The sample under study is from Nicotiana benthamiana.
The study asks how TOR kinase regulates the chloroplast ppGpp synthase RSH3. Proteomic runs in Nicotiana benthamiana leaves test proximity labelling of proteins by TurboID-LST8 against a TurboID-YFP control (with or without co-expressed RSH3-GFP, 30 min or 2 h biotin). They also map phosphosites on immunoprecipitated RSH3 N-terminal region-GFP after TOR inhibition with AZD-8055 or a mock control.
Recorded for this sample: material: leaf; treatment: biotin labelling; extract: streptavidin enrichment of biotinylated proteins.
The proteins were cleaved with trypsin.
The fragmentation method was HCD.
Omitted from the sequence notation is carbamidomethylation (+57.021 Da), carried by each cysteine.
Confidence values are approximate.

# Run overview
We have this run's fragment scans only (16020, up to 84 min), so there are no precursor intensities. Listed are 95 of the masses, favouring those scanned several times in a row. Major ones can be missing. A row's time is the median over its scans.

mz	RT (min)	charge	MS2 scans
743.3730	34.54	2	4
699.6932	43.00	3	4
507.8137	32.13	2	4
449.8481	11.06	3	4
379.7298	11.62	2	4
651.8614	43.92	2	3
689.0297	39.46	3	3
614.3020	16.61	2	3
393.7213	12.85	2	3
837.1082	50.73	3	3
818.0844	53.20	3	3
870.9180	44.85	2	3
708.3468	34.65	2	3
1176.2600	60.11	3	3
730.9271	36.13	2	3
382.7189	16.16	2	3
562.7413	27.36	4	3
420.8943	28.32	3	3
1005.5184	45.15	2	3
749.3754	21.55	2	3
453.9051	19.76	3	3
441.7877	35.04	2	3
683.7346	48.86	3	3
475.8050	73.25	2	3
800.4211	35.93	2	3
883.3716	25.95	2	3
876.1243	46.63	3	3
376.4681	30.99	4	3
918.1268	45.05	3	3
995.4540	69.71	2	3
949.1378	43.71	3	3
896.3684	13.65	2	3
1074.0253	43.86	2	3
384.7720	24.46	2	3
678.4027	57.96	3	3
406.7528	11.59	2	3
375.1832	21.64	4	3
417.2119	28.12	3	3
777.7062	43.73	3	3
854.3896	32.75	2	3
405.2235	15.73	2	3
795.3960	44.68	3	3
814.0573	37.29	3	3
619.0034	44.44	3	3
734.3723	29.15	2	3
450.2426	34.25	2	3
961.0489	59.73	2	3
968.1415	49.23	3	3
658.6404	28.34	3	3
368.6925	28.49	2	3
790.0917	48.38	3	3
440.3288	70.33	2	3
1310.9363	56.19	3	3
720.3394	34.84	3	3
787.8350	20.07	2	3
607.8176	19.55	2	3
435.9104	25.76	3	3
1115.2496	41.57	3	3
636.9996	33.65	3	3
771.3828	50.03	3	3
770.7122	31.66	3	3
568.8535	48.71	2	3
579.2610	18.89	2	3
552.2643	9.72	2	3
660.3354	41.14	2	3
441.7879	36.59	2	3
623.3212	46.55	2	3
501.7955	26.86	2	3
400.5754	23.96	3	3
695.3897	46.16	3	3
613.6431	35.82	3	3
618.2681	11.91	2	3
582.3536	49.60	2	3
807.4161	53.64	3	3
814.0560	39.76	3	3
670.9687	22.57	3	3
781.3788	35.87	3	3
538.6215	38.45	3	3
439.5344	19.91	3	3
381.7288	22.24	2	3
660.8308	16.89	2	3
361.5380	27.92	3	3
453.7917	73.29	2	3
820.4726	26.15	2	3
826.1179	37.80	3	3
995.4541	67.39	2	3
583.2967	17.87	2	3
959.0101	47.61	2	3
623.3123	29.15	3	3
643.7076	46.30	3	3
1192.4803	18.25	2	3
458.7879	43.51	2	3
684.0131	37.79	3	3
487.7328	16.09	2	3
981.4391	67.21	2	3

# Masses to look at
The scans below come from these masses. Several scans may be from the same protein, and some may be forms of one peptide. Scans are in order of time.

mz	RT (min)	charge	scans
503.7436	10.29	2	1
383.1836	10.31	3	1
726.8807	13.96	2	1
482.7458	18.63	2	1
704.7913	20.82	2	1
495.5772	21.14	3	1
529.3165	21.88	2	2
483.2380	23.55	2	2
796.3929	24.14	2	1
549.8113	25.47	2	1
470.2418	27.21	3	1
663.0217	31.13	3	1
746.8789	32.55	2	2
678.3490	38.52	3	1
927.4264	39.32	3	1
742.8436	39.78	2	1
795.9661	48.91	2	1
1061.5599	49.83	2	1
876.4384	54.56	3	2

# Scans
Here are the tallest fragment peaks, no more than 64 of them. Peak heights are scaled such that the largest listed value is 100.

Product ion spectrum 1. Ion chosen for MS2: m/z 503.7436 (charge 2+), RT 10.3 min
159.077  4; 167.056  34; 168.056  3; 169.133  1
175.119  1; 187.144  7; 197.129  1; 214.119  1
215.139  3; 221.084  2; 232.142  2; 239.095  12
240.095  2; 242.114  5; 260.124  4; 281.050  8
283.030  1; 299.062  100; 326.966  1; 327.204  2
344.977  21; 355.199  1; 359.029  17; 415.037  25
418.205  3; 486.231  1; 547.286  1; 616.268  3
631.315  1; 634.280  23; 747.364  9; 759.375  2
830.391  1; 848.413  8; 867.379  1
Interpreted peaks: 159.08 (b2) | 175.12 (y1) | 232.14 (y2) | 242.11 (b3-H2O) | 260.12 (b3) | 355.20 (b4-H2O) | 418.21 (y4) | 616.27 (y6-H2O) | 634.28 (y6) | 747.36 (y7) | 848.41 (y8)
Assignment: SATLESGEGR
How sure: 0.99
Not ruled out: none
Protein: Uncharacterized protein LOC104233719 (LOC104233719, A0A1U7XET0, Nicotiana sylvestris)

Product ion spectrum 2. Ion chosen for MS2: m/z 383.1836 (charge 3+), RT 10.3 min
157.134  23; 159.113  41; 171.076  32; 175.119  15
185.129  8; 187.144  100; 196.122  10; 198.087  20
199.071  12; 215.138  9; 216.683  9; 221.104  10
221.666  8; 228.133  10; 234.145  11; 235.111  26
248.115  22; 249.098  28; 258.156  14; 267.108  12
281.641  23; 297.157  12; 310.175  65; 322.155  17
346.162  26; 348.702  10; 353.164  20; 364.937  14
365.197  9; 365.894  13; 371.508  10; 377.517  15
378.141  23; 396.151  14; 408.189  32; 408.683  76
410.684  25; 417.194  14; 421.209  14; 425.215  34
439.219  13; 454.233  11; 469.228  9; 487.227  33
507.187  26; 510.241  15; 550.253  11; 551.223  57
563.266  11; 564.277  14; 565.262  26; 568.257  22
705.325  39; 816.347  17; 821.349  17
Interpreted peaks: 198.09 (b2-H2O) | 199.07 (b2-NH3) | 228.13 (internal VQ) | 249.10 (internal HE-H2O) | 267.11 (internal HE) | 281.64 (b5-H2O++) | 297.16 (b3-H2O) | 310.18 (y2) | 346.16 (b6-H2O++) | 353.16 (y5++) | 378.14 (internal HEE-H2O) | 396.15 (internal HEE) | 408.19 (y6-H2O++) | 408.68 (y6-NH3++) | 410.68 (b7-H2O++) | 417.19 (y6++) | 421.21 (y3-H2O) | 425.22 (b4-H2O) | 439.22 (y3) | 510.24 (y8++) | 550.25 (y4-H2O) | 563.27 (b5-NH3) | 568.26 (y4) | 705.33 (y5) | 816.35 (y6-NH3) | 821.35 (b7-NH3)
Assignment: QSVQHEEYK
How sure: 0.99
Not ruled out: none
Protein: VAMP-like protein YKT61 (LOC104218412, A0A1U7VGJ5, Nicotiana sylvestris)

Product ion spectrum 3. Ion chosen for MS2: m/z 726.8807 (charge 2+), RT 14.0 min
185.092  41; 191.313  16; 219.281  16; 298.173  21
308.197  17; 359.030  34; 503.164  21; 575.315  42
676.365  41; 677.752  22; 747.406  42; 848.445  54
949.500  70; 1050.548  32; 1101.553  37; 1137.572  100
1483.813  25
Interpreted peaks: 185.09 (b2-H2O) | 298.17 (b3-H2O) | 575.32 (y5) | 676.37 (y6) | 747.41 (y7) | 848.45 (y8) | 949.50 (y9) | 1050.55 (y10) | 1137.57 (y11)
Assignment: TTISTTTATPTTTR
How sure: 0.99
Not ruled out: none
Protein: Uncharacterized protein LOC104211862 isoform X1 (LOC104211862, A0A1U7VC81, Nicotiana sylvestris)

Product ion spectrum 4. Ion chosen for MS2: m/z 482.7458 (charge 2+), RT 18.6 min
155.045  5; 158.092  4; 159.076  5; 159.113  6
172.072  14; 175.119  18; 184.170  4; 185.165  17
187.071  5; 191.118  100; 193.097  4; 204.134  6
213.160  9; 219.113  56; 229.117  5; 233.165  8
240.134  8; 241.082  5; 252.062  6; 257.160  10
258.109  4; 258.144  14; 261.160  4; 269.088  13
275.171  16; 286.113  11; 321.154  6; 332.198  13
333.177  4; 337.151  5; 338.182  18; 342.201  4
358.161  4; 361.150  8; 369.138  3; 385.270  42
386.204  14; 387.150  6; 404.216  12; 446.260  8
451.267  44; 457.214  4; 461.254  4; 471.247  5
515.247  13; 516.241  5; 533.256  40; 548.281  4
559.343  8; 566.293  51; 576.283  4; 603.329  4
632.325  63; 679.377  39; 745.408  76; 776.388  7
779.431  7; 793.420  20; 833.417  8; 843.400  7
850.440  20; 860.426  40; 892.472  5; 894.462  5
Interpreted peaks: 155.05 (b2-NH3) | 158.09 (y1-NH3) | 172.07 (b2) | 175.12 (y1) | 269.09 (b3-NH3) | 286.11 (b3) | 321.15 (y2-NH3) | 338.18 (y2) | 342.20 (internal LDL) | 451.27 (y3) | 548.28 (y4-H2O) | 566.29 (y4) | 679.38 (y5) | 776.39 (y6-NH3) | 793.42 (y6) | 833.42 (y7-NH3) | 850.44 (y7)
Assignment: NGNLDLYR
How sure: 0.99
Not ruled out: none
Protein: Protein YIP (LOC104238486, A0A1U7XGE6, Nicotiana sylvestris)

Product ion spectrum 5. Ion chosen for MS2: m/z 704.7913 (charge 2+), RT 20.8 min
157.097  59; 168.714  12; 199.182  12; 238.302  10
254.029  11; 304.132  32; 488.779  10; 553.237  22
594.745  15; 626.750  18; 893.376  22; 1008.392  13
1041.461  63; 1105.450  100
Interpreted peaks: 157.10 (b2) | 304.13 (b3) | 553.24 (y9++) | 594.75 (y10-CH4SO++) | 626.75 (y10++) | 893.38 (y7) | 1008.39 (y8) | 1105.45 (y9)
Assignment: GVM(+15.99)PDYSM(+15.99)DFSK
How sure: 0.90
Not ruled out: none
Protein: Uncharacterized protein LOC107825137 (LOC107825137, A0A1S4D2A3, Nicotiana tabacum)

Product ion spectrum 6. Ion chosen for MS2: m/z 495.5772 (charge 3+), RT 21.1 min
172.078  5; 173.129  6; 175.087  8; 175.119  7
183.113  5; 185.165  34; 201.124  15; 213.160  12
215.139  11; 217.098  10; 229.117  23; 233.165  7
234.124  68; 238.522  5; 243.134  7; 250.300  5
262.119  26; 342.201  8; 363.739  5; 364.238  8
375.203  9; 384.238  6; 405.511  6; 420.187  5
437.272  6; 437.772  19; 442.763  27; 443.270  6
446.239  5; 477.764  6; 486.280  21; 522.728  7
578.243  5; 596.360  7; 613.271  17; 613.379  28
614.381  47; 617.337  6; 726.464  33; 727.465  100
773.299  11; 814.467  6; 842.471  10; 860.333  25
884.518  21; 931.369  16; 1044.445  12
Interpreted peaks: 175.12 (y1) | 185.17 (a2) | 213.16 (b2) | 522.73 (y9++) | 578.24 (y10-H2O++) | 613.27 (y5) | 773.30 (y6) | 860.33 (y7) | 931.37 (y8) | 1044.45 (y9)
Assignment: LVVELASCGDEHR
How sure: 0.99
Not ruled out: none
Protein: Protein YIP (LOC104238486, A0A1U7XGE6, Nicotiana sylvestris)

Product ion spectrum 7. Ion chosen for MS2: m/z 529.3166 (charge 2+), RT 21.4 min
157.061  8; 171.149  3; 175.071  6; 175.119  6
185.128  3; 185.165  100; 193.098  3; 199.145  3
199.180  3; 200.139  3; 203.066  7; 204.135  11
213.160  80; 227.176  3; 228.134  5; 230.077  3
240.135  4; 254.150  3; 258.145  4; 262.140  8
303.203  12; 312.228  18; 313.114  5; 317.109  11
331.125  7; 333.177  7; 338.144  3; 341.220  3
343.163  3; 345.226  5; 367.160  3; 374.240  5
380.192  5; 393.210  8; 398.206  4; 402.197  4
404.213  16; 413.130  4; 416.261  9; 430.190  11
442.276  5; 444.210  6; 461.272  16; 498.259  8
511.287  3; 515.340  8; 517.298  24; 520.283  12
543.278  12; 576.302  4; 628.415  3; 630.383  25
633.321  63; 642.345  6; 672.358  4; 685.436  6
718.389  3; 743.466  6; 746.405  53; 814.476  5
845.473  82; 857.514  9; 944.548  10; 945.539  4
Interpreted peaks: 171.15 (internal VV-CO) | 185.17 (a2) | 199.15 (internal VV) | 204.14 (y2) | 213.16 (b2) | 228.13 (internal AVG) | 240.14 (internal SAV-H2O) | 258.15 (internal SAV) | 303.20 (y3) | 312.23 (b3) | 331.13 (internal GDSA) | 374.24 (y4) | 461.27 (y5) | 576.30 (y6) | 633.32 (y7) | 746.41 (y8) | 845.47 (y9) | 944.55 (y10)
Assignment: IVVIGDSAVGK
How sure: 0.99
Not ruled out: none
Protein: Ras-related protein RABA5b-like (LOC104214674, A0A1U7VCI2, Nicotiana sylvestris)
Looks chimeric with: SDNLLIAADK/2 at m/z 530.29, with 203.07 (b2) | 262.14 (y2) | 317.11 (b3) | 333.18 (y3) | 404.21 (y4) | 430.19 (b4) | 517.30 (y5) | 543.28 (b5) | 630.38 (y6) | 743.47 (y7) | 857.51 (y8)

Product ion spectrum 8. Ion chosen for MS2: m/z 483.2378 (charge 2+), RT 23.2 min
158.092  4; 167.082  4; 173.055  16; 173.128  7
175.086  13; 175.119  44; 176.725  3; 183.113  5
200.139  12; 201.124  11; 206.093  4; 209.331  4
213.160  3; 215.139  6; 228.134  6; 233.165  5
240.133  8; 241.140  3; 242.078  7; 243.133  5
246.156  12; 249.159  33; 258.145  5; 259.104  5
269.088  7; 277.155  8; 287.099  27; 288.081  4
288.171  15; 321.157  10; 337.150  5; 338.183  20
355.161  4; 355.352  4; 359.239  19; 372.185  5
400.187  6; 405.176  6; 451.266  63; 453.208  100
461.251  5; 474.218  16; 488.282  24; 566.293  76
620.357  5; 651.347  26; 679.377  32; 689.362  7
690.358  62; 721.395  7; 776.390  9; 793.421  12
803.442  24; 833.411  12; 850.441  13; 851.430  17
Relative to scan 4, this peptide measures about 0.98 Da heavier. The peaks in common include scan 4's y1, y2, y3, y4, y5, y6 and y7. Shifted by that mass: scan 4's b2 to 173.06, b3 to 287.10.
Interpreted peaks: 158.09 (y1-NH3) | 173.06 (b2) | 175.12 (y1) | 200.14 (internal NL-CO) | 228.13 (internal NL) | 249.16 (internal LY-CO) | 259.10 (a3) | 269.09 (b3-H2O) | 277.16 (internal LY) | 287.10 (b3) | 321.16 (y2-NH3) | 338.18 (y2) | 372.19 (a4) | 400.19 (b4) | 451.27 (y3) | 566.29 (y4) | 679.38 (y5) | 776.39 (y6-NH3) | 793.42 (y6) | 833.41 (y7-NH3) | 850.44 (y7)
Assignment: N(+0.98)GNLDLYR
How sure: 0.99
Not ruled out: none
Protein: Protein YIP (LOC104238486, A0A1U7XGE6, Nicotiana sylvestris)

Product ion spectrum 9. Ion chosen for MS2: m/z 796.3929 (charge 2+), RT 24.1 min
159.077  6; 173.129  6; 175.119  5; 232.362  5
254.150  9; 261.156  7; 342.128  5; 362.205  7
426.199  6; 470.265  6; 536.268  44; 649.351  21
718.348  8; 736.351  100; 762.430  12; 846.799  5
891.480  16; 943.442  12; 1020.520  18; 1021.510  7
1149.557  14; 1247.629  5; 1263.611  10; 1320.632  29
Interpreted peaks: 159.08 (b2) | 254.15 (b3-H2O) | 261.16 (y2) | 362.21 (y3) | 426.20 (b5-NH3) | 536.27 (y5) | 649.35 (y6) | 762.43 (y7) | 891.48 (y8) | 943.44 (b9) | 1020.52 (y9) | 1149.56 (y10) | 1263.61 (y11) | 1320.63 (y12)
Assignment: ASLGNEEELISSTNK
How sure: 0.99
Not ruled out: none
Protein: Uncharacterized protein LOC107825137 (LOC107825137, A0A1S4D2A3, Nicotiana tabacum)

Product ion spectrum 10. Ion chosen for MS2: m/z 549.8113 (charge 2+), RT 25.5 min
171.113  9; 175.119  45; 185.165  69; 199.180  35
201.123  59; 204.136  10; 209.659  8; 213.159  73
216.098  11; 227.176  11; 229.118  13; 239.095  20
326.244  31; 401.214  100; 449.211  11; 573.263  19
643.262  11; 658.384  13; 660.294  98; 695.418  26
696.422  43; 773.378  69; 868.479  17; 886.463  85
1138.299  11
Interpreted peaks: 175.12 (y1) | 185.17 (a2) | 199.18 (internal LL-CO) | 201.12 (internal LS) | 213.16 (b2) | 227.18 (internal LL) | 326.24 (b3) | 401.21 (y3) | 573.26 (y5) | 643.26 (y6-NH3) | 660.29 (y6) | 773.38 (y7) | 886.46 (y8)
Assignment: LVLLSGDPER
How sure: 0.99
Not ruled out: none
Protein: Uncharacterized membrane protein At3g27390-like (LOC104219596, A0A1U7W2V6, Nicotiana sylvestris)

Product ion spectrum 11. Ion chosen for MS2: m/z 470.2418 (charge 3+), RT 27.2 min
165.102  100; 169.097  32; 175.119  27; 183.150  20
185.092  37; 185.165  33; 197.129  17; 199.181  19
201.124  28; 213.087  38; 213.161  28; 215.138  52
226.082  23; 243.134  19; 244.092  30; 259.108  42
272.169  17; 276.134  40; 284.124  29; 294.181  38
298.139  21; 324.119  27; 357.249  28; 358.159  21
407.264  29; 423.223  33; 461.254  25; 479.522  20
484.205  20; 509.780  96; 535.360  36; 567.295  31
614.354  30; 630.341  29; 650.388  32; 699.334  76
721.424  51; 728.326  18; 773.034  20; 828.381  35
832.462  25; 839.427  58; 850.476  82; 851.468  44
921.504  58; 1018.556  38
Interpreted peaks: 259.11 (b2-NH3) | 276.13 (b2) | 284.12 (internal DPA) | 294.18 (y2) | 298.14 (internal PAE) | 407.26 (y3) | 461.25 (y8++) | 484.21 (internal PAEAD) | 509.78 (y9++) | 535.36 (y4) | 567.30 (y10++) | 650.39 (y5) | 721.42 (y6) | 832.46 (y7-H2O) | 921.50 (y8) | 1018.56 (y9)
Assignment: FQDPAEADKLFK
How sure: 0.99
Not ruled out: none
Protein: VAMP-like protein YKT61 (LOC104218412, A0A1U7VGJ5, Nicotiana sylvestris)

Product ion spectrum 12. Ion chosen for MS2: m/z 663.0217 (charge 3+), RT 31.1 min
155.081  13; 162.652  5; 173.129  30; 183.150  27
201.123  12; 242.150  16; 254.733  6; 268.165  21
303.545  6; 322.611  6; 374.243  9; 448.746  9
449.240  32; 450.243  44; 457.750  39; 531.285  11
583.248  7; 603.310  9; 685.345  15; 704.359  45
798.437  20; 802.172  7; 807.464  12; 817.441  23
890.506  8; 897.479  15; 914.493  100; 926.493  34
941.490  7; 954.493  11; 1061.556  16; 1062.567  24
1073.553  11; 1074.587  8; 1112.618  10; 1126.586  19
Interpreted peaks: 242.15 (internal LQ) | 374.24 (y3) | 448.75 (y8-H2O++) | 449.24 (y8-NH3++) | 457.75 (y8++) | 531.29 (y9++) | 603.31 (y5) | 685.35 (b6) | 704.36 (y6) | 798.44 (b7) | 817.44 (y7) | 897.48 (y8-NH3) | 914.49 (y8) | 926.49 (b8) | 1061.56 (y9) | 1073.55 (b9)
Assignment: IKENAELQFPITNDNIK
How sure: 0.99
Not ruled out: none
Protein: Premnaspirodiene oxygenase-like (LOC107811594, A0A1S4BT29, Nicotiana tabacum)

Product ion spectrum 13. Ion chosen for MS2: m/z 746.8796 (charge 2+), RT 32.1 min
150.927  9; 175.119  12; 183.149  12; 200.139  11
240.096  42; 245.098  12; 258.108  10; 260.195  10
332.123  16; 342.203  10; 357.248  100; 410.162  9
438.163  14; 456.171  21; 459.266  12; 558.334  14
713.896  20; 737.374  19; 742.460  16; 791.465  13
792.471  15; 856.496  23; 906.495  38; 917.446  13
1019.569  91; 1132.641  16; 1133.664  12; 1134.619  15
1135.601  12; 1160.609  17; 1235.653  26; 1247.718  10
Interpreted peaks: 240.10 (b2-H2O) | 258.11 (b2) | 260.20 (y2) | 357.25 (y3) | 456.17 (b4-H2O) | 791.47 (y7) | 906.50 (y8) | 1019.57 (y9) | 1134.62 (y10) | 1235.65 (y11)
Assignment: EQTDIDGYTIPLK
How sure: 0.99
Not ruled out: none
Protein: Premnaspirodiene oxygenase-like (LOC107811594, A0A1S4BT29, Nicotiana tabacum)
Looks chimeric with: M(+15.99)PNIYNALVVQGR/2 at m/z 745.89, with 175.12 (y1) | 459.27 (y4) | 558.33 (y5) | 742.46 (y7) | 856.50 (y8) | 1132.64 (y10)

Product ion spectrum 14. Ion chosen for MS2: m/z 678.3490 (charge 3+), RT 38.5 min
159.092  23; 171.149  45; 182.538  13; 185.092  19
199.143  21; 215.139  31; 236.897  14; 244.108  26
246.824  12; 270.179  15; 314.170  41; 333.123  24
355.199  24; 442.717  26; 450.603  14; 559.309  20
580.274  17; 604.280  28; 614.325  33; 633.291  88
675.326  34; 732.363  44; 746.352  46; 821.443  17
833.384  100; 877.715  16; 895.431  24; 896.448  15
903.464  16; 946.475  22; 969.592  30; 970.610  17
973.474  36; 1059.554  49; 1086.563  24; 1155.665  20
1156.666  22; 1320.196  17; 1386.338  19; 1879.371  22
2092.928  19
Interpreted peaks: 333.12 (b3) | 604.28 (y5) | 675.33 (y6) | 746.35 (y7) | 833.38 (y8) | 946.48 (y9) | 973.47 (b11) | 1059.55 (y10) | 1086.56 (b12)
Assignment: NAM(+15.99)IGGALTGALISAASNNNR isolated at M+1
How sure: 0.90
Not ruled out: none
Protein: Outer envelope pore protein 16, chloroplastic isoform X1 (LOC107832217, A0A1S4DQ11, Nicotiana tabacum)

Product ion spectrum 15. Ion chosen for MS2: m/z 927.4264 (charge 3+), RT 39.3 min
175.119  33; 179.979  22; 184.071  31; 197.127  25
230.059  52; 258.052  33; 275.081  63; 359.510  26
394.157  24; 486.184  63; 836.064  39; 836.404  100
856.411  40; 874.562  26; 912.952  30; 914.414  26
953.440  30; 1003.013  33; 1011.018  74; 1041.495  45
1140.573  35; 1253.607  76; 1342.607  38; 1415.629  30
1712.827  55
Interpreted peaks: 175.12 (y1) | 197.13 (internal PV) | 258.05 (b2-NH3) | 275.08 (b2) | 486.18 (internal PEGSD) | 856.41 (y15++) | 912.95 (y16++) | 1011.02 (y18++) | 1041.50 (y8) | 1140.57 (y9) | 1253.61 (b12) | 1342.61 (y11)
Assignment: CNPEGSDPVILANASDVSHFGYFQR
How sure: 0.90
Not ruled out: none
Protein: VAMP-like protein YKT61 (LOC104218412, A0A1U7VGJ5, Nicotiana sylvestris)

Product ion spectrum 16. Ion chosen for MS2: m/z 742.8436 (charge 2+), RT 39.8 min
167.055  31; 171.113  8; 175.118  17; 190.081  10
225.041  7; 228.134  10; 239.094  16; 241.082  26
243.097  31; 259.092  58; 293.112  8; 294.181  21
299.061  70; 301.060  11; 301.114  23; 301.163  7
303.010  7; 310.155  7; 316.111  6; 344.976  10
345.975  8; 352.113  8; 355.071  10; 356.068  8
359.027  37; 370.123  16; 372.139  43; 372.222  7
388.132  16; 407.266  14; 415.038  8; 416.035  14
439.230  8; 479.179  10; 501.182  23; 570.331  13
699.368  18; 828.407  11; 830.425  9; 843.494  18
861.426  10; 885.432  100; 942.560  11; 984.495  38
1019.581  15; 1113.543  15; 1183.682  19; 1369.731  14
Interpreted peaks: 243.10 (b2) | 294.18 (y2) | 316.11 (internal GEE) | 370.12 (internal EEE-H2O) | 372.14 (b3) | 388.13 (internal EEE) | 407.27 (y3) | 479.18 (internal GEEY) | 501.18 (b4) | 570.33 (y4) | 699.37 (y5) | 828.41 (y6) | 885.43 (y7) | 984.50 (y8) | 1113.54 (y9)
Assignment: (+42.01)-AEEEVGEEYLFK
How sure: 0.99
Not ruled out: none
Protein: a variant or close relative of Ras-related protein RABA5b-like (LOC104214674, A0A1U7VCI2, Nicotiana sylvestris)

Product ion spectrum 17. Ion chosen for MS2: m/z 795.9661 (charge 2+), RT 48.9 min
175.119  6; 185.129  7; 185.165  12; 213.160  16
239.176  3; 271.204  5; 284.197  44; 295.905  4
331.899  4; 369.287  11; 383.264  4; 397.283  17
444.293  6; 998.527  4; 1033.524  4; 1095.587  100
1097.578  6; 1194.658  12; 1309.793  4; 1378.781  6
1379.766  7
Interpreted peaks: 175.12 (y1) | 185.13 (internal AL) | 185.17 (a2) | 213.16 (b2) | 284.20 (b3) | 369.29 (a4) | 383.26 (internal VALV) | 397.28 (b4) | 444.29 (y4) | 998.53 (y8) | 1095.59 (y9) | 1194.66 (y10) | 1378.78 (y12)
Assignment: LVALVPYYIDLVGR
How sure: 0.99
Not ruled out: none
Protein: Uncharacterized protein At5g49945-like (LOC104233500, A0A1U7XE17, Nicotiana sylvestris)

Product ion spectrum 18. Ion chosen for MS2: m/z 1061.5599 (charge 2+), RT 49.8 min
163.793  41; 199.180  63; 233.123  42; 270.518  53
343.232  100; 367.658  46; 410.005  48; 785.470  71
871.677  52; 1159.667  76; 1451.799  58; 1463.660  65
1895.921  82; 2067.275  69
Interpreted peaks: 199.18 (a2) | 343.23 (y3) | 785.47 (y7) | 1159.67 (y10) | 1895.92 (y17)
Assignment: LLSGDDAYQNFLLSLEPVK
How sure: 0.60
Not ruled out: none
Protein: Vacuolar protein-sorting-associated protein 37 homolog 1 (LOC107797057, A0AC58U3E2, Nicotiana tabacum), if the peptide is right

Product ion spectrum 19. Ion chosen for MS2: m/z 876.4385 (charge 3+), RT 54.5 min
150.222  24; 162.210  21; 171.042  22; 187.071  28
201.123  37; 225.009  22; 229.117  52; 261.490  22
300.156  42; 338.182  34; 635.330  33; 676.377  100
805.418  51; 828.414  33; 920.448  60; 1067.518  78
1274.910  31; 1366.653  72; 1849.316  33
Interpreted peaks: no assignments
Assignment: no peptide assigned

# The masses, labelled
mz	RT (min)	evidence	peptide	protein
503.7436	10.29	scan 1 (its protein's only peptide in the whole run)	SATLESGEGR	Uncharacterized protein LOC104233719 (A0A1U7XET0) (rests on one peptide)
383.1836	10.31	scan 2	QSVQHEEYK	VAMP-like protein YKT61 (A0A1U7VGJ5)
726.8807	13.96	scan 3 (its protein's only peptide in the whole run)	TTISTTTATPTTTR	Uncharacterized protein LOC104211862 isoform X1 (A0A1U7VC81) (rests on one peptide)
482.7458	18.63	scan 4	NGNLDLYR	Protein YIP (A0A1U7XGE6)
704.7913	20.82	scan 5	GVM(+15.99)PDYSM(+15.99)DFSK	Uncharacterized protein LOC107825137 (A0A1S4D2A3)
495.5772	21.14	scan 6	LVVELASCGDEHR	Protein YIP (A0A1U7XGE6)
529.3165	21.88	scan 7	IVVIGDSAVGK	Ras-related protein RABA5b-like (A0A1U7VCI2)
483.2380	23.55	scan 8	N(+0.98)GNLDLYR	Protein YIP (A0A1U7XGE6)
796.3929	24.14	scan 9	ASLGNEEELISSTNK	Uncharacterized protein LOC107825137 (A0A1S4D2A3)
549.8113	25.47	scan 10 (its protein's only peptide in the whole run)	LVLLSGDPER	Uncharacterized membrane protein At3g27390-like (A0A1U7W2V6) (rests on one peptide)
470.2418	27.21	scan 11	FQDPAEADKLFK	VAMP-like protein YKT61 (A0A1U7VGJ5)
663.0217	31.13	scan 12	IKENAELQFPITNDNIK	Premnaspirodiene oxygenase-like (A0A1S4BT29)
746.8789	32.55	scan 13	EQTDIDGYTIPLK	Premnaspirodiene oxygenase-like (A0A1S4BT29)
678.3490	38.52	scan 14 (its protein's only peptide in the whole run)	NAM(+15.99)IGGALTGALISAASNNNR isolated at M+1	Outer envelope pore protein 16, chloroplastic isoform X1 (A0A1S4DQ11) (rests on one peptide)
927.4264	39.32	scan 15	CNPEGSDPVILANASDVSHFGYFQR	VAMP-like protein YKT61 (A0A1U7VGJ5)
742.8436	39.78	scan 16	(+42.01)-AEEEVGEEYLFK	a variant or close relative of Ras-related protein RABA5b-like (A0A1U7VCI2)
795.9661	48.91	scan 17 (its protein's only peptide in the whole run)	LVALVPYYIDLVGR	Uncharacterized protein At5g49945-like (A0A1U7XE17) (rests on one peptide)
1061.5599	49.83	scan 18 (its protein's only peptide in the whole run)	LLSGDDAYQNFLLSLEPVK (uncertain)	Vacuolar protein-sorting-associated protein 37 homolog 1 (A0AC58U3E2), if the peptide is right (rests on one peptide)
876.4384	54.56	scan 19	no label	-

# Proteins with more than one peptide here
- Scans 2, 11 and 15: 3 peptides of VAMP-like protein YKT61 (LOC104218412, A0A1U7VGJ5, Nicotiana sylvestris). These scans cover residues 11-35, 59-67 and 131-142 of its 199 residues.
- Scans 4, 6 and 8: 2 peptides of Protein YIP (LOC104238486, A0A1U7XGE6, Nicotiana sylvestris). These scans cover residues 160-167 and 213-225 of its 245 residues.
- Scans 5 and 9: 2 peptides of Uncharacterized protein LOC107825137 (LOC107825137, A0A1S4D2A3, Nicotiana tabacum). These scans cover residues 24-35 and 50-64 of its 103 residues.
- Scans 7 and 16: 2 peptides of Ras-related protein RABA5b-like (LOC104214674, A0A1U7VCI2, Nicotiana sylvestris) or of its close relatives.
- Scans 12 and 13: 2 peptides of Premnaspirodiene oxygenase-like (LOC107811594, A0A1S4BT29, Nicotiana tabacum). These scans cover residues 284-300 and 384-396 of its 511 residues.